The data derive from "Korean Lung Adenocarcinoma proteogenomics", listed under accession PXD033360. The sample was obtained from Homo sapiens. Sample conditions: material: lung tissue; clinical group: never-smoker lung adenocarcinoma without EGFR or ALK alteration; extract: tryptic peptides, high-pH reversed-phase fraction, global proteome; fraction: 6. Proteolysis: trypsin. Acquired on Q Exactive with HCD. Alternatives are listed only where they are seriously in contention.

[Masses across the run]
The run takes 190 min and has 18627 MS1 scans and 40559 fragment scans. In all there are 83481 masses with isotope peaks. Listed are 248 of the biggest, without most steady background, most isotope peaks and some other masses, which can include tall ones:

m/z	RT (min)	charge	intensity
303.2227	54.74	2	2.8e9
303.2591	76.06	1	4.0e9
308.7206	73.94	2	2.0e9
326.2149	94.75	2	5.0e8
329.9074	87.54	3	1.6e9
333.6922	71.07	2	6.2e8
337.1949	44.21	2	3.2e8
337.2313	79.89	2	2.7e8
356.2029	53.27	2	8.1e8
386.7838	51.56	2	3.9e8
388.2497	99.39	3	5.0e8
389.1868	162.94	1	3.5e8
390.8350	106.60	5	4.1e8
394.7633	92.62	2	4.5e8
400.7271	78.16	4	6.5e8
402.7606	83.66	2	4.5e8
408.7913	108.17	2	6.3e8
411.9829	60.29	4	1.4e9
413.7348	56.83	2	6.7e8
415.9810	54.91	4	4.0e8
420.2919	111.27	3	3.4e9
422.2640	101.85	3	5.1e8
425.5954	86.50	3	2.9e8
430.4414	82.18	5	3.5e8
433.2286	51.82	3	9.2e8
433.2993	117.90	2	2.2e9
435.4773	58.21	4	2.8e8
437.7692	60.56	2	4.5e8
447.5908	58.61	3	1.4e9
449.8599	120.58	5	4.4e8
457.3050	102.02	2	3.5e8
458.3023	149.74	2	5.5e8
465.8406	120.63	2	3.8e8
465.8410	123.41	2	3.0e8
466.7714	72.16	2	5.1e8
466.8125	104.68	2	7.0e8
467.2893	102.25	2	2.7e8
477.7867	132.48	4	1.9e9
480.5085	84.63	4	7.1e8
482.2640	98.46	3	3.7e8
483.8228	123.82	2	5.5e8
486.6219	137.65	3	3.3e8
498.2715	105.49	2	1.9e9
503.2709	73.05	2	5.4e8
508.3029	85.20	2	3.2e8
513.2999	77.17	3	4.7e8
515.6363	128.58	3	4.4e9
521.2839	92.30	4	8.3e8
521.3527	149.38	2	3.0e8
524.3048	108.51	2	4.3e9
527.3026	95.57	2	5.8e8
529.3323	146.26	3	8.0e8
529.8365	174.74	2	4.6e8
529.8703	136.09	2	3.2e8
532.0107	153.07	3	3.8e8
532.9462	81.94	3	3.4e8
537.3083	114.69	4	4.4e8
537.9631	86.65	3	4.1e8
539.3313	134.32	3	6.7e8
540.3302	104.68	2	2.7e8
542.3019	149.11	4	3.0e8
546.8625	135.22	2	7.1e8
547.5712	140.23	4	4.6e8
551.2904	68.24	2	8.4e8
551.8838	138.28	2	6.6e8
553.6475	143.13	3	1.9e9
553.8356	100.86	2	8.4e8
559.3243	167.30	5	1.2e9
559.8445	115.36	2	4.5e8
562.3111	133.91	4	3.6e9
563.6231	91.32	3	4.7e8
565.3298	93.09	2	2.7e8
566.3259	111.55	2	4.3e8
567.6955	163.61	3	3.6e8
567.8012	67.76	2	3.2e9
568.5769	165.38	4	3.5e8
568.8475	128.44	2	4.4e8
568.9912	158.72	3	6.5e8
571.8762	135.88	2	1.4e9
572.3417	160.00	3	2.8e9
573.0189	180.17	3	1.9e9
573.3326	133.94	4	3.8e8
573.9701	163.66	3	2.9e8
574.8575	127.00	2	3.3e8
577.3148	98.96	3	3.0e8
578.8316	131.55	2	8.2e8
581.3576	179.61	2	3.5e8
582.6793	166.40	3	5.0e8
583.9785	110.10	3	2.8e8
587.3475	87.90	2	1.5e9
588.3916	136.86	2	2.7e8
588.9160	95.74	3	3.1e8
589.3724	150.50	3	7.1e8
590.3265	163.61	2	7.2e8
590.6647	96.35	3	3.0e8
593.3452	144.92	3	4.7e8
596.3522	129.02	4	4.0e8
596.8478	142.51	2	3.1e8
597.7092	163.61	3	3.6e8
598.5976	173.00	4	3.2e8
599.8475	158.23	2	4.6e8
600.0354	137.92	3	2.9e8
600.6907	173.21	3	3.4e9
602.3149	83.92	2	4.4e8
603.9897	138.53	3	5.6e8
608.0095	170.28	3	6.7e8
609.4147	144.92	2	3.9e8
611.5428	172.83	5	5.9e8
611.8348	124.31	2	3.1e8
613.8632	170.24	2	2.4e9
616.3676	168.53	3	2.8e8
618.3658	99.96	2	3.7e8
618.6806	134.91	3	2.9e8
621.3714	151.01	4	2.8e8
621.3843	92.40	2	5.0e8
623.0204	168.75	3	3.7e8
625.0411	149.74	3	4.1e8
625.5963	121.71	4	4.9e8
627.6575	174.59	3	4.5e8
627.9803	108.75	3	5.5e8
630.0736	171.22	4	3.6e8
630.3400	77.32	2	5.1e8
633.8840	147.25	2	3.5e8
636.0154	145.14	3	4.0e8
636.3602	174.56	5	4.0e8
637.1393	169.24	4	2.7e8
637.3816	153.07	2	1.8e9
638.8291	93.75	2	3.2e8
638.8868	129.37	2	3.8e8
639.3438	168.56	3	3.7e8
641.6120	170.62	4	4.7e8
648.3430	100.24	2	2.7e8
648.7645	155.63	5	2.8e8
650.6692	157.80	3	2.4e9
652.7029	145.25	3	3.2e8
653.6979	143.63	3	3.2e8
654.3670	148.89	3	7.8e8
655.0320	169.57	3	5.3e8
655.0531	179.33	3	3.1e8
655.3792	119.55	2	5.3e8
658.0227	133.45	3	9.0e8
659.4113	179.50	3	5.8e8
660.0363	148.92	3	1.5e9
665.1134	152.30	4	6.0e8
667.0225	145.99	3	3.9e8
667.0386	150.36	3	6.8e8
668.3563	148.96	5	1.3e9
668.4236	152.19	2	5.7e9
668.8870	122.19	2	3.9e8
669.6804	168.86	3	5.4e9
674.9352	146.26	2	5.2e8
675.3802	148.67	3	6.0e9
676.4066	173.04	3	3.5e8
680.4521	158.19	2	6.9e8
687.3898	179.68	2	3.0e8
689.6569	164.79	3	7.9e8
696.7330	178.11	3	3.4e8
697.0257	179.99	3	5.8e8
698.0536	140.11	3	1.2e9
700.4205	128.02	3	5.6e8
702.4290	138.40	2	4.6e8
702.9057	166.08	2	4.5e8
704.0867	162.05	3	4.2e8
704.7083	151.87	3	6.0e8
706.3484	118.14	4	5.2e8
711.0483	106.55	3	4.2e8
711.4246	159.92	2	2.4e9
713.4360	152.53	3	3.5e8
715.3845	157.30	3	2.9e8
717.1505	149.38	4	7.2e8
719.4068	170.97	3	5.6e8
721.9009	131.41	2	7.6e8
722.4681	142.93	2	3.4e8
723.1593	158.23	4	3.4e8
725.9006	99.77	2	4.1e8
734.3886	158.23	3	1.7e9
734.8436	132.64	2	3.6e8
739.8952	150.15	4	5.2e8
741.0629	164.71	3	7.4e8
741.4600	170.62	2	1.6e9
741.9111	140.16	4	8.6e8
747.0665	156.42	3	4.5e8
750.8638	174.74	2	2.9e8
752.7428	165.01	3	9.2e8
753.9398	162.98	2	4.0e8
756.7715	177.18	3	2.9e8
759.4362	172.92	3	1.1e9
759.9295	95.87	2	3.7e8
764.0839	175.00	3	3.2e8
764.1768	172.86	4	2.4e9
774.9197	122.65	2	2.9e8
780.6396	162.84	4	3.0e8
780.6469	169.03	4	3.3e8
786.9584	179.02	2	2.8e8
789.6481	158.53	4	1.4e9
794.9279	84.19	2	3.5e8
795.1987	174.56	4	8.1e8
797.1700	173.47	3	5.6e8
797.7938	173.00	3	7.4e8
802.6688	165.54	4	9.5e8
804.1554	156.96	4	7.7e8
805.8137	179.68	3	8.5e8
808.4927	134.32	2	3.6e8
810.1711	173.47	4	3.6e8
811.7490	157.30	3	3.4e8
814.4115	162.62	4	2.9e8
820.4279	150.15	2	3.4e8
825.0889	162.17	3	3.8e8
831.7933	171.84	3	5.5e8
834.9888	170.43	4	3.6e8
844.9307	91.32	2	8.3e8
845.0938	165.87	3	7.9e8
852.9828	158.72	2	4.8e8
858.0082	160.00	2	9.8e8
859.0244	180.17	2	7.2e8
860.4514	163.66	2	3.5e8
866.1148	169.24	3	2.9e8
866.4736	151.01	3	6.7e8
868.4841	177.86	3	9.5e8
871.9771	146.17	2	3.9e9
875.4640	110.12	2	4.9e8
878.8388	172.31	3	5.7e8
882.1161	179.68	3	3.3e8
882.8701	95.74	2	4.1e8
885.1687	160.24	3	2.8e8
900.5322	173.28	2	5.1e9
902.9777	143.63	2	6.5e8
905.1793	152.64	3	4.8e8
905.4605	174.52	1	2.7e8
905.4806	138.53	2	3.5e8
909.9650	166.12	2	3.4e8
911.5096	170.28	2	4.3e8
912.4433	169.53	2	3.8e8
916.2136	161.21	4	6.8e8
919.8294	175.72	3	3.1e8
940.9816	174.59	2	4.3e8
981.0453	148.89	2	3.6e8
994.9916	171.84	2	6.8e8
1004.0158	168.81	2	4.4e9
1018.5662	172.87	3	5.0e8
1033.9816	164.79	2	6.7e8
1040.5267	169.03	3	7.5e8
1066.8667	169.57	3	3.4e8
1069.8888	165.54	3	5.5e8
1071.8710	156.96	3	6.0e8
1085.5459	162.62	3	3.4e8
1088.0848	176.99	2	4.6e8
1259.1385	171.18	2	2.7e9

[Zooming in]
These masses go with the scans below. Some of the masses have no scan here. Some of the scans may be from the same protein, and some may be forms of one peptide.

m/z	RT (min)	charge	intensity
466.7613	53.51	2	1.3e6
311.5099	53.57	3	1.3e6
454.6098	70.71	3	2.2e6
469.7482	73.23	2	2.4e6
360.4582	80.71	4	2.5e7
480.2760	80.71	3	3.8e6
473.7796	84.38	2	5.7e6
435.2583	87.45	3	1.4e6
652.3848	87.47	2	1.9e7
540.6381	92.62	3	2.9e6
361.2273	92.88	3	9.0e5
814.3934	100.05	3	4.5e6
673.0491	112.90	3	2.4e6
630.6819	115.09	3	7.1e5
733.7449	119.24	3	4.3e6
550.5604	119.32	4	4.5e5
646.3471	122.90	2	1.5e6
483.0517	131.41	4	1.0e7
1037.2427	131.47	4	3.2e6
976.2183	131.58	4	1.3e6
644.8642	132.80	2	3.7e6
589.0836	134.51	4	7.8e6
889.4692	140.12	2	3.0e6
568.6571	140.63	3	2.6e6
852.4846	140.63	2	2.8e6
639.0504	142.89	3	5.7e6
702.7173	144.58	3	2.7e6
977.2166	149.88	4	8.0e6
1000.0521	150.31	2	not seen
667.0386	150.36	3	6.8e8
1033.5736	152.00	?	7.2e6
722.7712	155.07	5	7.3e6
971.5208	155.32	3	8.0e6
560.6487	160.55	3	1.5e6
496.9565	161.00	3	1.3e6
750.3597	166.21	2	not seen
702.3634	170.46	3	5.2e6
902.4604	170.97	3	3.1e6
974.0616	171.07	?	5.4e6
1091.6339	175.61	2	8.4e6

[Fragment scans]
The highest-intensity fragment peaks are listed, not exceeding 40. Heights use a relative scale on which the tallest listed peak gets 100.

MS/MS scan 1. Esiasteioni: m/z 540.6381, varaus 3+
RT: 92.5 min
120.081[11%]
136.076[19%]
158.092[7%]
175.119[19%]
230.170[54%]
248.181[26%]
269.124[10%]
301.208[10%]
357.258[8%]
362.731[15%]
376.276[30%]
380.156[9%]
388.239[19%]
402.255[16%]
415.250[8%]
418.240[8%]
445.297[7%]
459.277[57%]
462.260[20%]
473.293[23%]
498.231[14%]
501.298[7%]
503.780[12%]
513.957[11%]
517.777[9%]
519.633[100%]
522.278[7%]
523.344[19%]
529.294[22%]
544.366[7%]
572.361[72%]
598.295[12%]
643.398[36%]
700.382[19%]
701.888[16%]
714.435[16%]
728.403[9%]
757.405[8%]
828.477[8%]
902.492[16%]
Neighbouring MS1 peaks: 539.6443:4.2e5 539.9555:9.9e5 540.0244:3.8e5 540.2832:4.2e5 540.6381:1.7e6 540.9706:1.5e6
Candidate peptides: unassigned

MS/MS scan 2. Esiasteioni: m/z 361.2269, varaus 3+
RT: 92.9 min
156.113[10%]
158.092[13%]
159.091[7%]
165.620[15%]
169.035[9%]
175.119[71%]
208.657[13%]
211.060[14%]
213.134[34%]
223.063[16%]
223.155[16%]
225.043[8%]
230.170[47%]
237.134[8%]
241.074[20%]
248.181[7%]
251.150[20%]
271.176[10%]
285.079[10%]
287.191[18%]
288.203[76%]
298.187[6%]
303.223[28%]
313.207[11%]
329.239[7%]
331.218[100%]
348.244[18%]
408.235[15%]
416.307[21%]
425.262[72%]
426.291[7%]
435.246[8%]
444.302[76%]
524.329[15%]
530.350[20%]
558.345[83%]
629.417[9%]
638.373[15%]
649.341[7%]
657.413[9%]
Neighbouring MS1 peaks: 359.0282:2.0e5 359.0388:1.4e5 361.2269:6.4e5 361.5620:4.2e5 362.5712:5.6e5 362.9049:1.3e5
Candidate peptides:
- (tmt)-SQLVIHR, 0.25
- (tmt)-SQIVLHR, 0.25
- (tmt)-SQLVHIR, 0.20
What each peak is (top candidate): 158.092 [y1-NH3]; 175.119 [y1]; 213.134 [y3 2+]; 230.170 [tag ion]; 408.235 [y3-NH3]; 425.262 [y3]; 524.329 [y4]; 530.350 [a3]; 558.345 [b3]; 629.417 [a4]; 657.413 [b4]

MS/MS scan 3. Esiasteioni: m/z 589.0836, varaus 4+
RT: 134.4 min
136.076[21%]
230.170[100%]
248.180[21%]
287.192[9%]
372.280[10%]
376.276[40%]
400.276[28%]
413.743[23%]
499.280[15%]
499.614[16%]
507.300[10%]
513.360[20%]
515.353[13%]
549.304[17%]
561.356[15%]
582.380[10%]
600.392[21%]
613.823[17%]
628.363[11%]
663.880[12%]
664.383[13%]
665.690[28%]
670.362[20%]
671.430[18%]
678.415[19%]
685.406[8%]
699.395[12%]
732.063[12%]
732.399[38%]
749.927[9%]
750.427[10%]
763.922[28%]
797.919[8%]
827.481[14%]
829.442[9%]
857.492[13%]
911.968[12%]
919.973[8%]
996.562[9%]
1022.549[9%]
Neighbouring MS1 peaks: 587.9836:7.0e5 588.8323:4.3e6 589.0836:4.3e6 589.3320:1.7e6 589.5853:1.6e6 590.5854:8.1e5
Candidate peptides:
- (tmt)-GIISAADRLEAAEMYRK(tmt) selected as M+1, 0.99
What each peak is: 136.076 [Imm-Y]; 230.170 [tag ion]; 287.192 [b1]; 372.280 [a2]; 376.276 [y1]; 400.276 [b2]; 413.743 [y4 2+]; 499.280 [y10 3+]; 499.614 [y10 3+ isotope]; 507.300 [b8 2+]; 513.360 [b3]; 515.353 [y2-NH3]; 549.304 [y7 2+]; 582.380 [b4-H2O]; 600.392 [b4]; 613.823 [y8 2+]; 628.363 [b10 2+]; 663.880 [b11 2+]; 664.383 [b11 2+ isotope]; 670.362 [y9 2+]; 671.430 [b5]; 678.415 [y3-NH3]; 699.395 [b12 2+]; 763.922 [b13 2+]; 829.442 [b14 2+]; 857.492 [b7]; 911.968 [y14-NH3 2+]; 996.562 [b8-NH3]

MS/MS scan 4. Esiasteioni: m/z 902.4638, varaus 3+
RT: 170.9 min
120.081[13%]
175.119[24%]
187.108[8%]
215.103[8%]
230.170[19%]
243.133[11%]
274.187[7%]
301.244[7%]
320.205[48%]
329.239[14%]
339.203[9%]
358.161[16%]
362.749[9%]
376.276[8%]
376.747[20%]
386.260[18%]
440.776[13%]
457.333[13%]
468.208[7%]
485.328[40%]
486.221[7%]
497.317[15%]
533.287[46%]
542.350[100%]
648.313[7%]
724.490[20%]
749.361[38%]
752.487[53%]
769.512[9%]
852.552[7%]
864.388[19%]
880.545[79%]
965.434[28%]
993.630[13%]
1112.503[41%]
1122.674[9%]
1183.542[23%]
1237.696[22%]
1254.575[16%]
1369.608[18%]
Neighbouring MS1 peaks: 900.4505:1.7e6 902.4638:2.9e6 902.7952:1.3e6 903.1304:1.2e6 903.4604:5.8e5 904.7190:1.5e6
Candidate peptides:
- (tmt)-VGVGPLQLEDVDAAFTDTDC(cam)VVR, 0.99
What each peak is: 120.081 [Imm-F]; 175.119 [y1]; 187.108 [DV-CO internal]; 215.103 [DV internal]; 230.170 [tag ion]; 243.133 [LE internal]; 274.187 [y2]; 301.244 [a1]; 329.239 [b1]; 339.203 [PLQ internal]; 358.161 [LED internal]; 386.260 [b2]; 457.333 [a3]; 485.328 [b3]; 486.221 [QLED internal]; 533.287 [y4]; 542.350 [b4]; 648.313 [y5]; 724.490 [a6]; 749.361 [y6]; 752.487 [b6]; 852.552 [a7]; 864.388 [y7]; 880.545 [b7]; 965.434 [y8]; 993.630 [b8]; 1112.503 [y9]; 1122.674 [b9]; 1183.542 [y10]; 1237.696 [b10]; 1254.575 [y11]; 1369.608 [y12]

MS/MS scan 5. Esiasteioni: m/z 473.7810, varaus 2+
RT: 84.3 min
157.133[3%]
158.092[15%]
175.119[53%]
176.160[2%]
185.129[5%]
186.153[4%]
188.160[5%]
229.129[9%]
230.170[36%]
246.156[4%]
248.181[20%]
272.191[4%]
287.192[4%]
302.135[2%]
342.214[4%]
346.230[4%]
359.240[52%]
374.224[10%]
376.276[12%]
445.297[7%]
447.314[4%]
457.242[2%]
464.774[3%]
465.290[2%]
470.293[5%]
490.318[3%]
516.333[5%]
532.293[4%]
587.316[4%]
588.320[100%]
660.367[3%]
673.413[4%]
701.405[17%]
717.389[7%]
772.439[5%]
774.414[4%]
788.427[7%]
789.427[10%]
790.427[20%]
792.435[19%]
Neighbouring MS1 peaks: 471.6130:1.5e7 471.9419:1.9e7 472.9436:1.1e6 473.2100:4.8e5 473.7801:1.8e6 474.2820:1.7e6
Candidate peptides:
- (tmt)-GSVDLAR, 0.95
What each peak is: 157.133 [LA-CO internal]; 158.092 [y1-NH3]; 175.119 [y1]; 185.129 [LA internal]; 229.129 [y2-NH3]; 230.170 [tag ion]; 246.156 [y2]; 287.192 [b1]; 302.135 [SVD internal]; 342.214 [y3-NH3]; 346.230 [a2]; 359.240 [y3]; 374.224 [b2]; 445.297 [a3]; 457.242 [y4-NH3]; 464.774 [parent-H2O 2+]; 588.320 [b4]; 660.367 [y6]; 673.413 [a5]; 701.405 [b5]; 772.439 [b6]

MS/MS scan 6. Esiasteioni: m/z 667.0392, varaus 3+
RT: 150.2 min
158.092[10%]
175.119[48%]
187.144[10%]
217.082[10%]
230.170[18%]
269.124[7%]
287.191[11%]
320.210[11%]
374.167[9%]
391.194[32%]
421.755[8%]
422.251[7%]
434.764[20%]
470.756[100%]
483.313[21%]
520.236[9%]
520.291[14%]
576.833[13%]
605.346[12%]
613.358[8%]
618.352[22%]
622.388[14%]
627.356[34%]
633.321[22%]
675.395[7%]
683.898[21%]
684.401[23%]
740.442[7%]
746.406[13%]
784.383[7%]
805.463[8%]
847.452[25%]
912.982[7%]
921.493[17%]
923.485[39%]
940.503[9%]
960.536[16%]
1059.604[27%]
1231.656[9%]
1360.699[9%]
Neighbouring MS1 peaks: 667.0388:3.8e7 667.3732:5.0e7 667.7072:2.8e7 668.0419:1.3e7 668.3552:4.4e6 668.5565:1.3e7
Candidate peptides:
- (tmt)-GPVREGDVLTLLESER, 0.99
What each peak is: 158.092 [y1-NH3]; 175.119 [y1]; 217.082 [ES internal]; 230.170 [tag ion]; 287.191 [b1]; 320.210 [b4 2+]; 374.167 [y3-NH3]; 391.194 [y3]; 470.756 [b7 2+]; 483.313 [b3]; 520.236 [y4]; 520.291 [b8 2+]; 576.833 [b9 2+]; 618.352 [b10-H2O 2+]; 622.388 [b4-NH3]; 627.356 [b10 2+]; 633.321 [y5]; 683.898 [b11 2+]; 684.401 [b11 2+ isotope]; 740.442 [b12 2+]; 746.406 [y6]; 847.452 [y7]; 923.485 [b7-NH3]; 940.503 [b7]; 960.536 [y8]; 1059.604 [y9]; 1231.656 [y11]; 1360.699 [y12]

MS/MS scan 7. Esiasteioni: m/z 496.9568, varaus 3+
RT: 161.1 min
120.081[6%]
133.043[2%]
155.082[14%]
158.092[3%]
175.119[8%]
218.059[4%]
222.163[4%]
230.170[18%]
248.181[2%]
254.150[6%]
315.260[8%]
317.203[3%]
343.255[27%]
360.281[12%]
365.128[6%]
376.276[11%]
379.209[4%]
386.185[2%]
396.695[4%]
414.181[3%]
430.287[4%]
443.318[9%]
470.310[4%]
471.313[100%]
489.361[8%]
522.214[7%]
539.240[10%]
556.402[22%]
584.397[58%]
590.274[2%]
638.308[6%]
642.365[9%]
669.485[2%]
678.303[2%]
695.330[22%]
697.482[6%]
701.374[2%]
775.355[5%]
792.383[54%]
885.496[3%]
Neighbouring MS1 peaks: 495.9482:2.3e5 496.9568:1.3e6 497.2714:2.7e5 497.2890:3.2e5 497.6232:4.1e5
Candidate peptides:
- (tmt)-LQLIPGVC(cam)GFR, 0.99
What each peak is: 120.081 [Imm-F]; 133.043 [Imm-C(cam)]; 155.082 [PG internal]; 158.092 [y1-NH3]; 175.119 [y1]; 218.059 [C(cam)G internal]; 230.170 [tag ion]; 254.150 [PGV internal]; 315.260 [a1]; 343.255 [b1]; 365.128 [C(cam)GF internal]; 379.209 [y3]; 396.695 [y7 2+]; 414.181 [PGVC(cam) internal]; 443.318 [a2]; 471.313 [b2]; 522.214 [y4-NH3]; 539.240 [y4]; 556.402 [a3]; 584.397 [b3]; 638.308 [y5]; 669.485 [a4]; 678.303 [y6-NH3]; 695.330 [y6]; 697.482 [b4]; 775.355 [y7-NH3]; 792.383 [y7]

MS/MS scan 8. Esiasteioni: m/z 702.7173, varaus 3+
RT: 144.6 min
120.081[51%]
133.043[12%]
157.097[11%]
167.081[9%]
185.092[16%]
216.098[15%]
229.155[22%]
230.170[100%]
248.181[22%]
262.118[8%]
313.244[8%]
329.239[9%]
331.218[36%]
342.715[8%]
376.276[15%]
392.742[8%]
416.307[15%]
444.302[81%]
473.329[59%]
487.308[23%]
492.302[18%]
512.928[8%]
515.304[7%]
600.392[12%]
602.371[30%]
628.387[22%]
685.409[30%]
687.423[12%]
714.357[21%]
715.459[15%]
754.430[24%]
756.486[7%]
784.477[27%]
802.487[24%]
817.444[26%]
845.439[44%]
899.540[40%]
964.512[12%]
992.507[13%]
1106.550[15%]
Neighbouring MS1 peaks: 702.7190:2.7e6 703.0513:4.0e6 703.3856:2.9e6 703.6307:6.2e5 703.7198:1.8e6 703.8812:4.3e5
Candidate peptides:
- (tmt)-TLPSGC(cam)FNTPSIEK(tmt)P, 0.99
What each peak is: 120.081 [Imm-F]; 133.043 [Imm-C(cam)]; 157.097 [PS-CO internal]; 167.081 [PS-H2O internal]; 185.092 [PS internal]; 216.098 [NT internal]; 230.170 [tag ion]; 262.118 [FN internal]; 331.218 [b1]; 392.742 [y5-H2O 2+]; 416.307 [a2]; 444.302 [b2]; 473.329 [y2]; 487.308 [EK(tmt) internal]; 600.392 [a4]; 602.371 [y3]; 628.387 [b4]; 685.409 [b5]; 687.423 [SIEK(tmt) internal]; 715.459 [y4]; 784.477 [y5-H2O]; 802.487 [y5]; 817.444 [a6]; 845.439 [b6]; 899.540 [y6]; 964.512 [a7]; 992.507 [b7]; 1106.550 [b8]

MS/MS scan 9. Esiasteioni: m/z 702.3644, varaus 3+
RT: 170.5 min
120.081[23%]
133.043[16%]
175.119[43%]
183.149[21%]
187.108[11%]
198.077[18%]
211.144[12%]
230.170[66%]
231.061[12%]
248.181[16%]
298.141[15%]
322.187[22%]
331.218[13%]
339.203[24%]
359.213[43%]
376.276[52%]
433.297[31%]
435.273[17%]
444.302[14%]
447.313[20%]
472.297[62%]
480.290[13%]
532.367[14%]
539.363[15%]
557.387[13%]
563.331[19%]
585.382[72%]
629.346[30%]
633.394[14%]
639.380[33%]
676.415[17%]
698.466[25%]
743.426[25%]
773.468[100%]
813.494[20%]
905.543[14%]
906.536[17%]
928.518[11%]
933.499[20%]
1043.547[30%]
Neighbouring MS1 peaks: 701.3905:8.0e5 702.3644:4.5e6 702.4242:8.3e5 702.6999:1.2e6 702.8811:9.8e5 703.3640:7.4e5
Candidate peptides:
- (tmt)-EIILDDDEC(cam)PLQIFR, 0.99
What each peak is: 120.081 [Imm-F]; 133.043 [Imm-C(cam)]; 175.119 [y1]; 183.149 [PL-CO internal]; 211.144 [PL internal]; 230.170 [tag ion]; 231.061 [DD internal]; 322.187 [y2]; 331.218 [a1]; 339.203 [PLQ internal]; 359.213 [b1]; 435.273 [y3]; 444.302 [a2]; 472.297 [b2]; 557.387 [a3]; 563.331 [y4]; 585.382 [b3]; 676.415 [y5]; 698.466 [b4]; 773.468 [y6]; 813.494 [b5]; 928.518 [b6]; 933.499 [y7]; 1043.547 [b7]

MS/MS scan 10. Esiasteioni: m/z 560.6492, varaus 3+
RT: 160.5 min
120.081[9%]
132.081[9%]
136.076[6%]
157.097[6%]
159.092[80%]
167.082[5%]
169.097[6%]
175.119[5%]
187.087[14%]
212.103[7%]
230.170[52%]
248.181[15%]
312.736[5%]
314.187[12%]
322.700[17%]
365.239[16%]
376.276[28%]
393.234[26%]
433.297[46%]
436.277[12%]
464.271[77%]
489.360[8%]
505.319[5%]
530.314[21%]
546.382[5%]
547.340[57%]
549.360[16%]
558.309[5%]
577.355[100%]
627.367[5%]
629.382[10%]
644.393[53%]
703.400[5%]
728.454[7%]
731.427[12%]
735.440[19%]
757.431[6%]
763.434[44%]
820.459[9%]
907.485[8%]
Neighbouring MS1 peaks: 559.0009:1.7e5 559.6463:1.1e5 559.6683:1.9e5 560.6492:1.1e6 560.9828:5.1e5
Candidate peptides:
- (tmt)-YALWWSPNGK(tmt), 0.99
What each peak is: 136.076 [Imm-Y]; 159.092 [Imm-W]; 212.103 [PN internal]; 230.170 [tag ion]; 314.187 [y4-NH3 2+]; 322.700 [y4 2+]; 365.239 [a1]; 376.276 [y1]; 393.234 [b1]; 433.297 [y2]; 436.277 [a2]; 464.271 [b2]; 530.314 [y3-NH3]; 547.340 [y3]; 549.360 [a3]; 577.355 [b3]; 627.367 [y4-NH3]; 644.393 [y4]; 731.427 [y5]; 735.440 [a4]; 763.434 [b4]

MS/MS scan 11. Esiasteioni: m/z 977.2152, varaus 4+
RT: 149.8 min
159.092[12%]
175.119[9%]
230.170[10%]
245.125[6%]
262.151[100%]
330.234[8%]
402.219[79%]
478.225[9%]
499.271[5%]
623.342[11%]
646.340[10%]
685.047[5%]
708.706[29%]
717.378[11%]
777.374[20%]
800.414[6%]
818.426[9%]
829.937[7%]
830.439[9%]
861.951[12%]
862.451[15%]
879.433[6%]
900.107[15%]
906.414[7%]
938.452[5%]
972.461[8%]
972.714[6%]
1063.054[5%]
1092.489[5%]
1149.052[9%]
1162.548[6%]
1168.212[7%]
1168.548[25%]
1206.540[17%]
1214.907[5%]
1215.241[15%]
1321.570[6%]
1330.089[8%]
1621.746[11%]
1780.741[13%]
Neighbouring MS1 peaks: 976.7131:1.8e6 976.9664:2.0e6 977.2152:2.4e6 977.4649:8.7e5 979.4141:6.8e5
Candidate peptides:
- (tmt)-GDPFATLSARPSTQPRPDSWGEDNWEGLETDSR selected as M+2, 0.98
What each peak is: 159.092 [Imm-W]; 175.119 [y1]; 230.170 [tag ion]; 245.125 [y2-NH3]; 262.151 [y2]; 402.219 [b2]; 478.225 [y4]; 499.271 [b3]; 623.342 [b10 2+]; 646.340 [b4]; 708.706 [b18 3+]; 717.378 [b5]; 777.374 [y7]; 800.414 [b6-H2O]; 818.426 [b6]; 829.937 [b14 2+]; 830.439 [b14 2+ isotope]; 900.107 [b23 3+]; 906.414 [y8]; 972.461 [parent-NH3 4+]; 972.714 [parent-NH3 4+ isotope]; 1092.489 [y9]; 1168.212 [y31 3+]; 1168.548 [y31 3+ isotope]; 1206.540 [y10]; 1214.907 [b31 3+]; 1215.241 [b31 3+ isotope]; 1321.570 [y11]; 1330.089 [y23 2+]; 1780.741 [y15]

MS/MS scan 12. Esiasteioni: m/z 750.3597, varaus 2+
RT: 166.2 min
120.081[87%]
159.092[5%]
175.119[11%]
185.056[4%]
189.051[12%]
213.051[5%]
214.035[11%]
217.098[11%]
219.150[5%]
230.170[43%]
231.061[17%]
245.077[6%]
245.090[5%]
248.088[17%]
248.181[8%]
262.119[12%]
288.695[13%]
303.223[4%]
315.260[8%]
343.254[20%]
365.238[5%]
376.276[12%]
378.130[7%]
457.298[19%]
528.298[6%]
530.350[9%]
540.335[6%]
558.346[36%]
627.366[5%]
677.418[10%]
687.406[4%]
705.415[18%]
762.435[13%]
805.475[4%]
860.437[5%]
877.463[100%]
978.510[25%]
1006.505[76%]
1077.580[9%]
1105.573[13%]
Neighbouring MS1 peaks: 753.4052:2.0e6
Candidate peptides:
- (tmt)-LNTFGDEVFND, 0.90
What each peak is: 120.081 [Imm-F]; 230.170 [tag ion]; 231.061 [y2-NH3]; 245.077 [DE internal]; 248.088 [y2]; 262.119 [FN internal]; 315.260 [a1]; 343.254 [b1]; 378.130 [y3-NH3]; 457.298 [b2]; 530.350 [a3]; 540.335 [b3-H2O]; 558.346 [b3]; 677.418 [a4]; 687.406 [b4-H2O]; 705.415 [b4]; 762.435 [b5]; 860.437 [b6-NH3]; 877.463 [b6]; 978.510 [a7]; 1006.505 [b7]; 1077.580 [a8]; 1105.573 [b8]

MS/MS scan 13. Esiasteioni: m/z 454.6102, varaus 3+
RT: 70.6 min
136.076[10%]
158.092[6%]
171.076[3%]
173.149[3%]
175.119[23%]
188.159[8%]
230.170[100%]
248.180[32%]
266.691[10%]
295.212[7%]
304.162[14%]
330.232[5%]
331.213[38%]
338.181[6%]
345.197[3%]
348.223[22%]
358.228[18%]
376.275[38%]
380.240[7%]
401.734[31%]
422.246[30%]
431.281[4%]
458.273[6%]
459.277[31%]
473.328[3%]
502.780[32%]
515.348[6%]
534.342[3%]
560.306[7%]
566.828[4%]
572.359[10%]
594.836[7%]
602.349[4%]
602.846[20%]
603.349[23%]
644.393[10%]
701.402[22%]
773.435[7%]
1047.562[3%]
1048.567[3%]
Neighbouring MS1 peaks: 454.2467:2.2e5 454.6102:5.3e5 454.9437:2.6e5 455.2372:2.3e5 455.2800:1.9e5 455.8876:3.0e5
Candidate peptides:
- (tmt)-QTIEERK(tmt), 0.95
What each peak is: 230.170 [tag ion]; 266.691 [y2 2+]; 330.232 [a1]; 331.213 [y3 2+]; 358.228 [b1]; 376.275 [y1]; 431.281 [a2]; 459.277 [b2]; 515.348 [y2-NH3]; 572.359 [b3]; 644.393 [y3-NH3]; 701.402 [b4]; 773.435 [y4-NH3]

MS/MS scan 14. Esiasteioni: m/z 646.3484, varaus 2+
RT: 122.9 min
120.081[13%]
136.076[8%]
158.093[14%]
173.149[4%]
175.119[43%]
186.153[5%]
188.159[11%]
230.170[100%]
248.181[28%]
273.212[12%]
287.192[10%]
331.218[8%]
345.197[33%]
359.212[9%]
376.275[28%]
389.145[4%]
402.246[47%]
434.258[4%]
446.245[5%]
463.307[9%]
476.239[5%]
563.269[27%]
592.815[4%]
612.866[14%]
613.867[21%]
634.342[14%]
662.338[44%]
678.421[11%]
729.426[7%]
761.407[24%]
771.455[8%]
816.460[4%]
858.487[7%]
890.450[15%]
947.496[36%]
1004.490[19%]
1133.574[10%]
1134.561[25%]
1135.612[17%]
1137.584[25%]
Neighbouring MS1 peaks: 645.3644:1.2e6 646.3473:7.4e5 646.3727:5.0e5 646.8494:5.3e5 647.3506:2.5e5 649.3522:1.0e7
Candidate peptides:
- (tmt)-DMSVVEGGLR, 0.99
What each peak is: 158.093 [y1-NH3]; 175.119 [y1]; 230.170 [tag ion]; 345.197 [b1]; 402.246 [y4]; 476.239 [b2]; 563.269 [b3]; 634.342 [a4]; 662.338 [b4]; 729.426 [y7]; 761.407 [b5]; 816.460 [y8]; 890.450 [b6]; 947.496 [y9]; 1004.490 [b8]

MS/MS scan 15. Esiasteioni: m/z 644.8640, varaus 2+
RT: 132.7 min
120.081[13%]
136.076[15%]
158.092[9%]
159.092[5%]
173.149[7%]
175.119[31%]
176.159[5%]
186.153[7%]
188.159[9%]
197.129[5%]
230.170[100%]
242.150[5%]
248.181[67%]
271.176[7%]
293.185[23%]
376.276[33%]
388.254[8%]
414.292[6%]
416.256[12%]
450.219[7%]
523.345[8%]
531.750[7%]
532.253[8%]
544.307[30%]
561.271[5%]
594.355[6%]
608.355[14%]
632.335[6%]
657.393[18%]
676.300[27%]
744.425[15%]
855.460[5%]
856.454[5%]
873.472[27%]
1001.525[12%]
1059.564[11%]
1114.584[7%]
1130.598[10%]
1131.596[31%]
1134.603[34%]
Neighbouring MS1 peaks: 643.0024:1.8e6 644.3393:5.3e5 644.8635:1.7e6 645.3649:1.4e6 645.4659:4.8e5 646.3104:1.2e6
Candidate peptides:
- (tmt)-WQLSEQLR, 0.99
What each peak is: 158.092 [y1-NH3]; 159.092 [Imm-W]; 175.119 [y1]; 230.170 [tag ion]; 271.176 [y2-NH3]; 388.254 [a1]; 544.307 [b2]; 632.335 [y5]; 657.393 [b3]; 744.425 [b4]; 855.460 [b5-H2O]; 873.472 [b5]; 1001.525 [b6]

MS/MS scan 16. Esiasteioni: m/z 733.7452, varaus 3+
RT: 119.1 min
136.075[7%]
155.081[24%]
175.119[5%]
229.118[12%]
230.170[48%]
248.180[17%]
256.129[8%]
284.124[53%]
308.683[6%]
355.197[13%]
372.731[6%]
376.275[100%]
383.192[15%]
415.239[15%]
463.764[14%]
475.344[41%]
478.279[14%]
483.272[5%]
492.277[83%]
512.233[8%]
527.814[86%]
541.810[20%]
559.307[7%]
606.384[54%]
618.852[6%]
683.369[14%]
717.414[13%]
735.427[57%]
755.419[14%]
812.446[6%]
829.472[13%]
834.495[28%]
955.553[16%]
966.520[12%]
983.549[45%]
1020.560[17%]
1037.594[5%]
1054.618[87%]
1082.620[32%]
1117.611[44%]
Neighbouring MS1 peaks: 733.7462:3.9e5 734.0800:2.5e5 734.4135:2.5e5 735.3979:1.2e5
Candidate peptides:
- (tmt)-RTEGVGPGVPGEVEMVK(tmt), 0.99
What each peak is: 155.081 [GP internal]; 229.118 [EV internal]; 230.170 [tag ion]; 284.124 [PGE internal]; 308.683 [b3 2+]; 376.275 [y1]; 383.192 [VPGE internal]; 415.239 [b6 2+]; 463.764 [b7 2+]; 475.344 [y2]; 483.272 [b8-H2O 2+]; 492.277 [b8 2+]; 512.233 [PGEVE internal]; 541.810 [b9 2+]; 559.307 [y8 2+]; 606.384 [y3]; 618.852 [b11 2+]; 683.369 [b12 2+]; 717.414 [y4-H2O]; 735.427 [y4]; 755.419 [b5-NH3]; 812.446 [b6-NH3]; 829.472 [b6]; 834.495 [y5]; 955.553 [a8]; 966.520 [b8-NH3]; 983.549 [b8]; 1020.560 [y7]; 1054.618 [a9]; 1082.620 [b9]; 1117.611 [y8]

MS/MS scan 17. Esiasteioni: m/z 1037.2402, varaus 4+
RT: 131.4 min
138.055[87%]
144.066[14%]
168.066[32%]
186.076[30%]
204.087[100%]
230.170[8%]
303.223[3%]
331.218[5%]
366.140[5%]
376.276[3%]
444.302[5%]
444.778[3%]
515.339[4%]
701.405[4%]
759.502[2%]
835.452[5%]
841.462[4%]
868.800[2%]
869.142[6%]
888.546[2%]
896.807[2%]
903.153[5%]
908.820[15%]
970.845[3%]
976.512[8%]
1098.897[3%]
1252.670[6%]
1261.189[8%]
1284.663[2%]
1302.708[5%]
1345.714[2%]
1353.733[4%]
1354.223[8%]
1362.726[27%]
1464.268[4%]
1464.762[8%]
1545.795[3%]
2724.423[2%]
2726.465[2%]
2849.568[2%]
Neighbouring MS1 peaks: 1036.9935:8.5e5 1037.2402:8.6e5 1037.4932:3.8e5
Candidate peptides:
- (tmt)-TLAGEN(HexNAc4Hex5)QTAFEIEELNRK(tmt) selected as M+2, 0.90
What each peak is: 138.055 [oxonium HexNAc fragment]; 144.066 [oxonium HexNAc fragment]; 168.066 [oxonium HexNAc-2H2O]; 186.076 [oxonium HexNAc-H2O]; 204.087 [oxonium HexNAc]; 230.170 [tag ion]; 303.223 [a1]; 331.218 [b1]; 366.140 [oxonium HexHexNAc]; 376.276 [y1]; 444.302 [b2]; 444.778 [y5 2+]; 515.339 [b3]; 701.405 [b5]; 759.502 [y4]; 888.546 [y5]; 908.820 [Y1 3+]; 976.512 [Y2 3+]; 1261.189 [Y0 2+]; 1362.726 [Y1 2+]; 1464.268 [Y2 2+]; 1464.762 [Y2 2+ isotope]; 2724.423 [Y1]

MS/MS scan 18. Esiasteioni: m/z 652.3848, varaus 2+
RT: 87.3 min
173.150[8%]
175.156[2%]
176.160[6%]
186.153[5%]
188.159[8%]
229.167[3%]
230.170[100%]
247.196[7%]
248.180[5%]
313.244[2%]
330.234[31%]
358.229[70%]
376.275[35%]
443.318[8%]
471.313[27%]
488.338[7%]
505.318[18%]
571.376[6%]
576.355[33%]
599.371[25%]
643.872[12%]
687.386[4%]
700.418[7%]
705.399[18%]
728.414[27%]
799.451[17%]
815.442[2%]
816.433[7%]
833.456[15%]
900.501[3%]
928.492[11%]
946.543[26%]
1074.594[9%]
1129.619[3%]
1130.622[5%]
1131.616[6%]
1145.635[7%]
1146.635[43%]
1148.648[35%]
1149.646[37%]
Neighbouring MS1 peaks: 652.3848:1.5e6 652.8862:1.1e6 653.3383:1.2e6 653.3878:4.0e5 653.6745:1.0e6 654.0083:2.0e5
Candidate peptides:
- (tmt)-QLQEAEK(tmt), 0.99
What each peak is: 230.170 [tag ion]; 330.234 [a1]; 358.229 [b1]; 376.275 [y1]; 443.318 [a2]; 471.313 [b2]; 505.318 [y2]; 571.376 [a3]; 576.355 [y3]; 599.371 [b3]; 643.872 [parent-NH3 2+]; 687.386 [y4-H2O]; 700.418 [a4]; 705.399 [y4]; 728.414 [b4]; 799.451 [b5]; 815.442 [y5-H2O]; 816.433 [y5-NH3]; 833.456 [y5]; 900.501 [a6]; 928.492 [b6]; 946.543 [y6]

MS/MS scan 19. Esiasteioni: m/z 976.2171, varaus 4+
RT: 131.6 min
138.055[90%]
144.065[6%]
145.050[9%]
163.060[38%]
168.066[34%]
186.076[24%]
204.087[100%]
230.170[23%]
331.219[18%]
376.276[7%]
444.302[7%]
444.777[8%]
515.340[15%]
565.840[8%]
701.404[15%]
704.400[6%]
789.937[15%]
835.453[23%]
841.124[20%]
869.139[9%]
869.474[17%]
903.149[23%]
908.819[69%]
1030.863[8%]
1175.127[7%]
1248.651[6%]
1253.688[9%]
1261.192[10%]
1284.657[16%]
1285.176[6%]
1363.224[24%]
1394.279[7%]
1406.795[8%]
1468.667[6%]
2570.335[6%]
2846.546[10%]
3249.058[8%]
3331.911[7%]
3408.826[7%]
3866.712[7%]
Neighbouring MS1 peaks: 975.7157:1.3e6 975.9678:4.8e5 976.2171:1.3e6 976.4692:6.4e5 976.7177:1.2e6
Candidate peptides:
- (tmt)-TLAGEN(HexNAc2Hex6)QTAFEIEELNRK(tmt) selected as M+2, 0.90
What each peak is: 138.055 [oxonium HexNAc fragment]; 144.065 [oxonium HexNAc fragment]; 168.066 [oxonium HexNAc-2H2O]; 186.076 [oxonium HexNAc-H2O]; 204.087 [oxonium HexNAc]; 230.170 [tag ion]; 331.219 [b1]; 376.276 [y1]; 444.302 [b2]; 444.777 [y5 2+]; 515.340 [b3]; 565.840 [y7 2+]; 701.404 [b5]; 789.937 [y11 2+]; 841.124 [Y0 3+]; 908.819 [Y1 3+]; 1261.192 [Y0 2+]; 1406.795 [y9]

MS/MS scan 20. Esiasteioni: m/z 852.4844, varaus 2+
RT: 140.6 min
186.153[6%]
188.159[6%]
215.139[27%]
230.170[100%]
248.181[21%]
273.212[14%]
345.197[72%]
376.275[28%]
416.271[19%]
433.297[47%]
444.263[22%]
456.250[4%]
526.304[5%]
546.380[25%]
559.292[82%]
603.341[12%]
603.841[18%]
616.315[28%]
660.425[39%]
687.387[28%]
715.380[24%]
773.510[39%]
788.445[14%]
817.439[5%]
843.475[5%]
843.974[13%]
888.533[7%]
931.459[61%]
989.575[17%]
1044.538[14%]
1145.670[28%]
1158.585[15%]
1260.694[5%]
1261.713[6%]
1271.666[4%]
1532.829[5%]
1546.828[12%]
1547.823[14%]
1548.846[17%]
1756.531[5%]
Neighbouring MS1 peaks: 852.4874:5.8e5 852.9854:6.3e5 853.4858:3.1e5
Candidate peptides:
- (tmt)-DVDGVTDINLGK(tmt), 0.99
What each peak is: 230.170 [tag ion]; 345.197 [b1]; 376.275 [y1]; 416.271 [a2]; 433.297 [y2]; 444.263 [b2]; 546.380 [y3]; 559.292 [b3]; 616.315 [b4]; 660.425 [y4]; 687.387 [a5]; 715.380 [b5]; 773.510 [y5]; 843.475 [parent-H2O 2+]; 843.974 [parent-NH3 2+]; 888.533 [y6]; 931.459 [b7]; 989.575 [y7]; 1044.538 [b8]; 1145.670 [y9]; 1158.585 [b9]; 1260.694 [y10]; 1271.666 [b10]

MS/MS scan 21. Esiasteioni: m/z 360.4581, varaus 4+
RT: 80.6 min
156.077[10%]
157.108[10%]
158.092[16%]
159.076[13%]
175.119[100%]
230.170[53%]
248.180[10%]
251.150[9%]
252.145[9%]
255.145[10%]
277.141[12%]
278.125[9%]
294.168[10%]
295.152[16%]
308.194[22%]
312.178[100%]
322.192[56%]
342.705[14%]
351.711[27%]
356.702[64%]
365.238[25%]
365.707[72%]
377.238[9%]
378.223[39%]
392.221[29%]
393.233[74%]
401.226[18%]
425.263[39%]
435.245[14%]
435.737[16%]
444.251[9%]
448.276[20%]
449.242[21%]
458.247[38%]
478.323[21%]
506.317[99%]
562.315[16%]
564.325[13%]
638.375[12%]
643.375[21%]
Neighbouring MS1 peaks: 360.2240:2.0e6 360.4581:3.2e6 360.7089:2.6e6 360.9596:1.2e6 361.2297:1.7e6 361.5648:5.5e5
Candidate peptides:
- (tmt)-YIHSANVLHR, 0.99
What each peak is: 157.108 [y1-H2O]; 158.092 [y1-NH3]; 159.076 [SA internal]; 175.119 [y1]; 230.170 [tag ion]; 251.150 [IH internal]; 294.168 [y2-H2O]; 295.152 [y2-NH3]; 312.178 [y2]; 322.192 [b3 2+]; 356.702 [b4-H2O 2+]; 365.238 [a1]; 365.707 [b4 2+]; 392.221 [b5-H2O 2+]; 393.233 [b1]; 401.226 [b5 2+]; 425.263 [y3]; 449.242 [b6-H2O 2+]; 458.247 [b6 2+]; 478.323 [a2]; 506.317 [b2]; 564.325 [b8 2+]; 638.375 [y5]; 643.375 [b3]

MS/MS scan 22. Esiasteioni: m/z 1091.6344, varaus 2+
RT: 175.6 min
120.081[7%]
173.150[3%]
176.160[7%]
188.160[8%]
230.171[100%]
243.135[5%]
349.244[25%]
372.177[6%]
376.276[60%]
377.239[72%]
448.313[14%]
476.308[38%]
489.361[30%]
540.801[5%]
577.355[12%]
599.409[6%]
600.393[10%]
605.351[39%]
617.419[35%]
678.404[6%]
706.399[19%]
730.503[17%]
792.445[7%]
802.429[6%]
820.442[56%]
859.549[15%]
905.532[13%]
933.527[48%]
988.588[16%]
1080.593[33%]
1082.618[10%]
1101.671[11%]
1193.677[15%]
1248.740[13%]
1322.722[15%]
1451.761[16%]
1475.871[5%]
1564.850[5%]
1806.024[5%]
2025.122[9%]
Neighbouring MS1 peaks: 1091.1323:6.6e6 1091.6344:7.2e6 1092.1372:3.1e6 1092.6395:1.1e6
Candidate peptides:
- (tmt)-FVETNLFLEEIQIK(tmt) selected as M+1, 0.99
What each peak is: 120.081 [Imm-F]; 230.171 [tag ion]; 243.135 [LE internal]; 349.244 [a1]; 372.177 [LEE internal]; 376.276 [y1]; 377.239 [b1]; 448.313 [a2]; 476.308 [b2]; 489.361 [y2]; 577.355 [a3]; 599.409 [y3-H2O]; 600.393 [y3-NH3]; 605.351 [b3]; 617.419 [y3]; 678.404 [a4]; 706.399 [b4]; 730.503 [y4]; 792.445 [a5]; 802.429 [b5-H2O]; 820.442 [b5]; 859.549 [y5]; 905.532 [a6]; 933.527 [b6]; 988.588 [y6]; 1080.593 [b7]; 1082.618 [parent-NH3 2+]; 1101.671 [y7]; 1193.677 [b8]; 1248.740 [y8]; 1322.722 [b9]; 1451.761 [b10]; 1475.871 [y10]; 1564.850 [b11]

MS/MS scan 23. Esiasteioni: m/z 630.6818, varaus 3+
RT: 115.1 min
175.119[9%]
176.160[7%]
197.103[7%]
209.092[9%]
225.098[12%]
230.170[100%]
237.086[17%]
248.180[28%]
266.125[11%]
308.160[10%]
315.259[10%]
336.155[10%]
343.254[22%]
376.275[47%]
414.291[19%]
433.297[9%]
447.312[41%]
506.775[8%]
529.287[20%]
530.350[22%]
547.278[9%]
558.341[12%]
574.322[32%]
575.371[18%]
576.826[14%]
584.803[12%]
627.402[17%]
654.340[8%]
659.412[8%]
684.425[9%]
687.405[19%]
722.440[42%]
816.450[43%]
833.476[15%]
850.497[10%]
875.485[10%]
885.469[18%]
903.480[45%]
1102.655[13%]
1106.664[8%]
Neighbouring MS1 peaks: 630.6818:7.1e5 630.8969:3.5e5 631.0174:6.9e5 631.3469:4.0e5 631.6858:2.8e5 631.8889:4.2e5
Candidate peptides:
- (tmt)-IAC(cam)IESHQFQAK(tmt), 0.99
What each peak is: 197.103 [SH-CO internal]; 225.098 [SH internal]; 230.170 [tag ion]; 266.125 [HQ internal]; 315.259 [a1]; 343.254 [b1]; 376.275 [y1]; 414.291 [b2]; 447.312 [y2]; 529.287 [y7-NH3 2+]; 558.341 [y3-NH3]; 574.322 [b3]; 575.371 [y3]; 584.803 [b8 2+]; 659.412 [a4]; 687.405 [b4]; 722.440 [y4]; 816.450 [b5]; 833.476 [y5-NH3]; 850.497 [y5]; 875.485 [a6]; 885.469 [b6-H2O]; 903.480 [b6]

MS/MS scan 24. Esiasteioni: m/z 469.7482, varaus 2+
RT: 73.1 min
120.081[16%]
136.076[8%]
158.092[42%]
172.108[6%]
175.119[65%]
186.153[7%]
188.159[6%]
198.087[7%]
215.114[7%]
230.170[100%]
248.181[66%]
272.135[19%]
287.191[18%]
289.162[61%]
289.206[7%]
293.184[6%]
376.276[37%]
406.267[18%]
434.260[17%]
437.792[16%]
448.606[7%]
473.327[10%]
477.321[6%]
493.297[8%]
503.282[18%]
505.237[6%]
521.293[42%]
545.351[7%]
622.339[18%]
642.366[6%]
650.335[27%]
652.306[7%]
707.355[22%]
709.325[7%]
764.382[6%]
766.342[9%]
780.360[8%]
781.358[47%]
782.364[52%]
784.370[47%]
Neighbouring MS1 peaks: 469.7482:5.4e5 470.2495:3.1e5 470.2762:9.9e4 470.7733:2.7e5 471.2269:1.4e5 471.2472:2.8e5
Candidate peptides:
- (tmt)-GFSEGGR, 0.99
What each peak is: 120.081 [Imm-F]; 158.092 [y1-NH3]; 175.119 [y1]; 215.114 [y2-NH3]; 230.170 [tag ion]; 272.135 [y3-NH3]; 287.191 [b1]; 289.162 [y3]; 406.267 [a2]; 434.260 [b2]; 493.297 [a3]; 503.282 [b3-H2O]; 505.237 [y5]; 521.293 [b3]; 622.339 [a4]; 650.335 [b4]; 652.306 [y6]; 707.355 [b5]; 764.382 [b6]

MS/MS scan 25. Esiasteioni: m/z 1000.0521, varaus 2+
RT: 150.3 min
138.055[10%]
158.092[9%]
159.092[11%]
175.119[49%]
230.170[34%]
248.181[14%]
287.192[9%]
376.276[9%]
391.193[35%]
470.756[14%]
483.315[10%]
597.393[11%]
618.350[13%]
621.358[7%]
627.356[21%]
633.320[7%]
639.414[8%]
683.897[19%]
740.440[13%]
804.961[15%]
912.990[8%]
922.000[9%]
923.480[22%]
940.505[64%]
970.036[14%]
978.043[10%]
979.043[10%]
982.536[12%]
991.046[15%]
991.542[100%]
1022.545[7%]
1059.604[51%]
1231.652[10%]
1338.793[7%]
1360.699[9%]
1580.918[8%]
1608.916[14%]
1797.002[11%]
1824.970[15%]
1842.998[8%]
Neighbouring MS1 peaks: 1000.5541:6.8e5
Same neutral mass as scan 6, in a different charge state and at about the same time. Shared peaks include that scan's b11 2+, b12 2+, y1, y3, y5, y9, y11 and y12.
Candidate peptides:
- (tmt)-GPVREGDVLTLLESER, 0.99
What each peak is: 158.092 [y1-NH3]; 175.119 [y1]; 230.170 [tag ion]; 287.192 [b1]; 391.193 [y3]; 483.315 [b3]; 618.350 [b10-H2O 2+]; 627.356 [b10 2+]; 633.320 [y5]; 639.414 [b4]; 683.897 [b11 2+]; 740.440 [b12 2+]; 804.961 [b13 2+]; 923.480 [b7-NH3]; 940.505 [b7]; 991.046 [parent-H2O 2+]; 991.542 [parent-NH3 2+]; 1022.545 [b8-NH3]; 1059.604 [y9]; 1231.652 [y11]; 1360.699 [y12]; 1580.918 [a13]; 1608.916 [b13]

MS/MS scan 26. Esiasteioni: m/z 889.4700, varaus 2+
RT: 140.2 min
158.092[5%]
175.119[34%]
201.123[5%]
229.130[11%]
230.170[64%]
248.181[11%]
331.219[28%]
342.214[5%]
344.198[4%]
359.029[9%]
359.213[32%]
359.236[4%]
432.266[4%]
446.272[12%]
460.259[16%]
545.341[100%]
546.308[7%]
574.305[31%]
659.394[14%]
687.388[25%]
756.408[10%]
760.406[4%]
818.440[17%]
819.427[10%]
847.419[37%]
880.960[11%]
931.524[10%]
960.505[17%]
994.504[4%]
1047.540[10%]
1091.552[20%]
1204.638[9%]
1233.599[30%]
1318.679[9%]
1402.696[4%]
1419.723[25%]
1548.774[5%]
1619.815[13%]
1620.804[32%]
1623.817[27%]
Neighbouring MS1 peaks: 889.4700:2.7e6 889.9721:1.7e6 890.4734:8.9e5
Candidate peptides:
- (tmt)-ETNLC(cam)LSADVSLAR, 0.99
What each peak is: 158.092 [y1-NH3]; 175.119 [y1]; 201.123 [LS internal]; 229.130 [y2-NH3]; 230.170 [tag ion]; 331.219 [a1]; 342.214 [y3-NH3]; 359.213 [b1]; 432.266 [a2]; 446.272 [y4]; 460.259 [b2]; 545.341 [y5]; 546.308 [a3]; 574.305 [b3]; 659.394 [a4]; 687.388 [b4]; 818.440 [y8]; 819.427 [a5]; 847.419 [b5]; 880.960 [parent-NH3 2+]; 931.524 [y9]; 960.505 [b6]; 1047.540 [b7]; 1091.552 [y10]; 1204.638 [y11]; 1233.599 [b9]; 1318.679 [y12]

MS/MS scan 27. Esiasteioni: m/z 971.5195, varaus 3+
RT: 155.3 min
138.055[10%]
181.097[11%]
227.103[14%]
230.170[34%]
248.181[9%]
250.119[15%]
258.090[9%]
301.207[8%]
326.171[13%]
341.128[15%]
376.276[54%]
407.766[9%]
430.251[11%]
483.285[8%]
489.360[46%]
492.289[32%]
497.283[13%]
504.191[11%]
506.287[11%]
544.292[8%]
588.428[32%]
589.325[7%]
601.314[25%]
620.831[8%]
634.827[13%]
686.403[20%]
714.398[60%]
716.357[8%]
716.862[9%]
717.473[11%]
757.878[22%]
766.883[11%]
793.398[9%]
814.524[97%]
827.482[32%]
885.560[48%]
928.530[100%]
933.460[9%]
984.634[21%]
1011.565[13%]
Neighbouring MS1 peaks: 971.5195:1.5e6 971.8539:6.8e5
Candidate peptides:
- (tmt)-AENGLLM(ox)TPC(cam)YTANFVAPEVLK(tmt), 0.98
What each peak is: 227.103 [PE internal]; 230.170 [tag ion]; 258.090 [PC(cam) internal]; 301.207 [b1]; 326.171 [PEV internal]; 376.276 [y1]; 407.766 [y5 2+]; 430.251 [b2]; 489.360 [y2]; 544.292 [b3]; 588.428 [y3]; 601.314 [b4]; 686.403 [a5]; 714.398 [b5]; 717.473 [y4]; 814.524 [y5]; 827.482 [b6]; 885.560 [y6]; 984.634 [y7]; 1011.565 [b8-CH4SO]

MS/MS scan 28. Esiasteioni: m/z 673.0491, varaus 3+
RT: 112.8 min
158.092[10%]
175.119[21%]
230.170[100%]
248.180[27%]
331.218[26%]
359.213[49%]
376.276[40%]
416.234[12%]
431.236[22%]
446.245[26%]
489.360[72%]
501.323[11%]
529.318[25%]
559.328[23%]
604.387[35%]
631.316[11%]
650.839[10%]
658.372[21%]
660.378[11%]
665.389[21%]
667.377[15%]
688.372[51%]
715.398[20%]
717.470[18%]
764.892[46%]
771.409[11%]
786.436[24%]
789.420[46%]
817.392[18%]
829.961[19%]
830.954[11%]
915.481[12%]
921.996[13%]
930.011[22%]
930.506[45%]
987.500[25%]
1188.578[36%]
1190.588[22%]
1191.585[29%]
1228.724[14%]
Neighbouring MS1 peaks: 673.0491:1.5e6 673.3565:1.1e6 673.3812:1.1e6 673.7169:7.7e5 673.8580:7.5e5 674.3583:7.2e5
Candidate peptides:
- (tmt)-ESLETPSNGRIDIK(tmt), 0.99
What each peak is: 230.170 [tag ion]; 331.218 [a1]; 359.213 [b1]; 376.276 [y1]; 446.245 [b2]; 489.360 [y2]; 559.328 [b3]; 604.387 [y3]; 650.839 [b10 2+]; 660.378 [a4]; 665.389 [y10 2+]; 667.377 [parent-NH3 3+]; 688.372 [b4]; 717.470 [y4]; 764.892 [b12 2+]; 771.409 [b5-H2O]; 789.420 [b5]; 829.961 [y13 2+]; 1228.724 [y9]

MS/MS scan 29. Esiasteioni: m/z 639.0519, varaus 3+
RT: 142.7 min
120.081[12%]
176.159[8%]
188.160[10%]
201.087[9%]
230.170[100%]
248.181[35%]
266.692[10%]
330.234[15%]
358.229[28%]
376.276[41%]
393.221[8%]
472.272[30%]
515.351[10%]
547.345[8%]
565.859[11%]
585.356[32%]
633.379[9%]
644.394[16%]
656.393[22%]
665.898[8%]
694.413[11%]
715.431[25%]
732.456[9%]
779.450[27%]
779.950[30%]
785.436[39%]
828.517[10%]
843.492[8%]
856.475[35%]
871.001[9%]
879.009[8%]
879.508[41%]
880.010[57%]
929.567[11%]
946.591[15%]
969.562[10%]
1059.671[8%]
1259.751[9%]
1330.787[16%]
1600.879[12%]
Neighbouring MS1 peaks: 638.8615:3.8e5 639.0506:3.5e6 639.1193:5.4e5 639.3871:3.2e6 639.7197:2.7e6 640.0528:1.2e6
Candidate peptides:
- (tmt)-QNLAEAITLAERK(tmt), 0.99
What each peak is: 201.087 [AE internal]; 230.170 [tag ion]; 266.692 [y2 2+]; 330.234 [a1]; 358.229 [b1]; 376.276 [y1]; 472.272 [b2]; 515.351 [y2-NH3]; 565.859 [y8 2+]; 585.356 [b3]; 633.379 [parent-NH3 3+]; 644.394 [y3-NH3]; 656.393 [b4]; 665.898 [y10 2+]; 715.431 [y4-NH3]; 732.456 [y4]; 785.436 [b5]; 828.517 [y5-NH3]; 856.475 [b6]; 929.567 [y6-NH3]; 946.591 [y6]; 969.562 [b7]; 1059.671 [y7]; 1259.751 [y9]; 1330.787 [y10]

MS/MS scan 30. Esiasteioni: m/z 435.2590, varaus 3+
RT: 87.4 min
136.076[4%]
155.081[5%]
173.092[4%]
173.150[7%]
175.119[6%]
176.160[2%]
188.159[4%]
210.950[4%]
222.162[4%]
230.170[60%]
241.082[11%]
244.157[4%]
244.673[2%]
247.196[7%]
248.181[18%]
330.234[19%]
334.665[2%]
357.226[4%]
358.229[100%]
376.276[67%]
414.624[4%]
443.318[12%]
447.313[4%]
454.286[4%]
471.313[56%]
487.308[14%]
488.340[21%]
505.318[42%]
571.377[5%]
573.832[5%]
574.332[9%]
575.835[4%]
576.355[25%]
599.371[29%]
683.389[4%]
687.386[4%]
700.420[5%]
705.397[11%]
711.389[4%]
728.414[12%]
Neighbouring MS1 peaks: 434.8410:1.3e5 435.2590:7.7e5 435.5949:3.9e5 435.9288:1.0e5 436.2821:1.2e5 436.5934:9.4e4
The same neutral mass as scan 18, in a different charge state and at about the same time. Shared peaks include scan 18's b1, b2, b3, b4, y1, y2, y3 and y4.
Candidate peptides:
- (tmt)-QLQEAEK(tmt), 0.99
What each peak is: 230.170 [tag ion]; 244.157 [y2-H2O 2+]; 330.234 [a1]; 358.229 [b1]; 376.276 [y1]; 443.318 [a2]; 454.286 [b2-NH3]; 471.313 [b2]; 487.308 [y2-H2O]; 505.318 [y2]; 571.377 [a3]; 576.355 [y3]; 599.371 [b3]; 687.386 [y4-H2O]; 700.420 [a4]; 705.397 [y4]; 711.389 [b4-NH3]; 728.414 [b4]

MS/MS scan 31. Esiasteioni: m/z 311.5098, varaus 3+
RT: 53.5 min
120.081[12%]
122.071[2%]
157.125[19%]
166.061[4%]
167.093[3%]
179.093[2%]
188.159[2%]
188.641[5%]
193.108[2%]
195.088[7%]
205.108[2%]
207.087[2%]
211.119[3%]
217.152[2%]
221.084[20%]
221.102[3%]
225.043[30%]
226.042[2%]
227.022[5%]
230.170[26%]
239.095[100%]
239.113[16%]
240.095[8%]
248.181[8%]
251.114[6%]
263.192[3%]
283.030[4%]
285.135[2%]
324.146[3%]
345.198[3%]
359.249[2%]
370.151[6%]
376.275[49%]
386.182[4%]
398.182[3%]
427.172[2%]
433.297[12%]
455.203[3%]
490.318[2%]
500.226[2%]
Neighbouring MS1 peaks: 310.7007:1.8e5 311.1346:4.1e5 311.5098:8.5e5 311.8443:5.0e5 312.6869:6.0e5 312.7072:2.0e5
Candidate peptides:
- THFGGGK(tmt), 0.95
What each peak is: 120.081 [Imm-F]; 188.641 [y1 2+]; 211.119 [a2]; 217.152 [y2 2+]; 221.102 [b2-H2O]; 230.170 [tag ion]; 239.113 [b2]; 359.249 [y1-NH3]; 376.275 [y1]; 386.182 [b3]; 433.297 [y2]; 490.318 [y3]; 500.226 [b5]

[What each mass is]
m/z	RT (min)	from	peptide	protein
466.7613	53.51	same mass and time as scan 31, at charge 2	THFGGGK(tmt)	RPS24
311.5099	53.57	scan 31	THFGGGK(tmt)	RPS24
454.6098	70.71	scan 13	(tmt)-QTIEERK(tmt)	EIF3A
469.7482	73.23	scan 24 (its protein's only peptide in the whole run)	(tmt)-GFSEGGR	ARLN (rests on one peptide)
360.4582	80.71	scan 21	(tmt)-YIHSANVLHR	MAPK3 (or a close relative)
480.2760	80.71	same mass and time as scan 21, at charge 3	(tmt)-YIHSANVLHR	MAPK3 (or a close relative)
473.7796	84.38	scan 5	(tmt)-GSVDLAR	MTHFD1L
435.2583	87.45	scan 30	(tmt)-QLQEAEK(tmt)	LAMC1
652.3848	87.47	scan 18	(tmt)-QLQEAEK(tmt)	LAMC1
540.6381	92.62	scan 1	unknown	-
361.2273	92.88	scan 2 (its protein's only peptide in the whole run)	(tmt)-SQLVIHR (only a guess)	ZNF446 (or a close relative), if the peptide is right (rests on one peptide)
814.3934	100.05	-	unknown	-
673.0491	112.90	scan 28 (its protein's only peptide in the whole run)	(tmt)-ESLETPSNGRIDIK(tmt)	SOAT1 (rests on one peptide)
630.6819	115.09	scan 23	(tmt)-IAC(cam)IESHQFQAK(tmt)	CAPZA2
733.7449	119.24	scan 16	(tmt)-RTEGVGPGVPGEVEMVK(tmt)	MAPK3
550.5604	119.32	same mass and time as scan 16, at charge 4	(tmt)-RTEGVGPGVPGEVEMVK(tmt)	MAPK3
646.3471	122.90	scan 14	(tmt)-DMSVVEGGLR	SKIC2
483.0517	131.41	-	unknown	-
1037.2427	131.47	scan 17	(tmt)-TLAGEN(HexNAc4Hex5)QTAFEIEELNRK(tmt) selected as M+2	LAMC1
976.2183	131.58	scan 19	(tmt)-TLAGEN(HexNAc2Hex6)QTAFEIEELNRK(tmt) selected as M+2	LAMC1
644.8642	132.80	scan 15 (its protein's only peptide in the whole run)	(tmt)-WQLSEQLR	ARHGAP4 (rests on one peptide)
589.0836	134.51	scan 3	(tmt)-GIISAADRLEAAEMYRK(tmt) selected as M+1	UMPS
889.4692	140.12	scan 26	(tmt)-ETNLC(cam)LSADVSLAR	UMPS
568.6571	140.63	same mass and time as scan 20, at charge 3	(tmt)-DVDGVTDINLGK(tmt)	MTHFD1L
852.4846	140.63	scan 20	(tmt)-DVDGVTDINLGK(tmt)	MTHFD1L
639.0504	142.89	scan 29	(tmt)-QNLAEAITLAERK(tmt)	GOLGA5
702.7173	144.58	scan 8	(tmt)-TLPSGC(cam)FNTPSIEK(tmt)P	LAMC1
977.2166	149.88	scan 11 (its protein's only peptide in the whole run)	(tmt)-GDPFATLSARPSTQPRPDSWGEDNWEGLETDSR selected as M+2	SCYL1 (rests on one peptide)
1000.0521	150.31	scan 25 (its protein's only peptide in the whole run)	(tmt)-GPVREGDVLTLLESER	RPS28 (rests on one peptide)
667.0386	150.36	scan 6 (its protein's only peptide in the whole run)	(tmt)-GPVREGDVLTLLESER	RPS28 (rests on one peptide)
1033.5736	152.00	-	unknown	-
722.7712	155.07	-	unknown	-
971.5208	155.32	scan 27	(tmt)-AENGLLM(ox)TPC(cam)YTANFVAPEVLK(tmt)	RPS6KA1 (or a close relative)
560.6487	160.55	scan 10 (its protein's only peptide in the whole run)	(tmt)-YALWWSPNGK(tmt)	FAP (rests on one peptide)
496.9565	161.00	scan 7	(tmt)-LQLIPGVC(cam)GFR	KYNU
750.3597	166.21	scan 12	(tmt)-LNTFGDEVFND	LAMC1
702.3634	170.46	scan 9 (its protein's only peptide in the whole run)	(tmt)-EIILDDDEC(cam)PLQIFR	AFDN (rests on one peptide)
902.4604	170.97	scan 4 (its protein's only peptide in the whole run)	(tmt)-VGVGPLQLEDVDAAFTDTDC(cam)VVR	USP19 (rests on one peptide)
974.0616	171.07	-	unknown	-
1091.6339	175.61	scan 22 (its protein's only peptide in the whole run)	(tmt)-FVETNLFLEEIQIK(tmt) selected as M+1	SCYL1 (rests on one peptide)

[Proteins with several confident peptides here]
- Scans 3 and 26: 2 peptides of Uridine 5'-monophosphate synthase (UMPS, P11172). These scans cover residues 251-264 and 452-468 of its 480 residues.
- Scans 5 and 20: 2 peptides of Monofunctional C1-tetrahydrofolate synthase, mitochondrial (MTHFD1L, Q6UB35). These scans cover residues 178-189 and 837-843 of its 978 residues.
- Scans 8, 12, 17, 18, 19 and 30: 4 peptides of Laminin subunit gamma-1 (LAMC1, P11047). These scans cover residues 256-266, 1218-1235, 1467-1473 and 1595-1609 of its 1609 residues.
- Scans 11 and 22: 2 peptides of N-terminal kinase-like protein (SCYL1, Q96KG9). These scans cover residues 272-285 and 736-768 of its 808 residues.
- Scans 16 and 21: 2 peptides of Mitogen-activated protein kinase 3 (MAPK3, P27361). These scans cover residues 16-32 and 156-165 of its 379 residues. 1 of the peptides could also come from a close relative.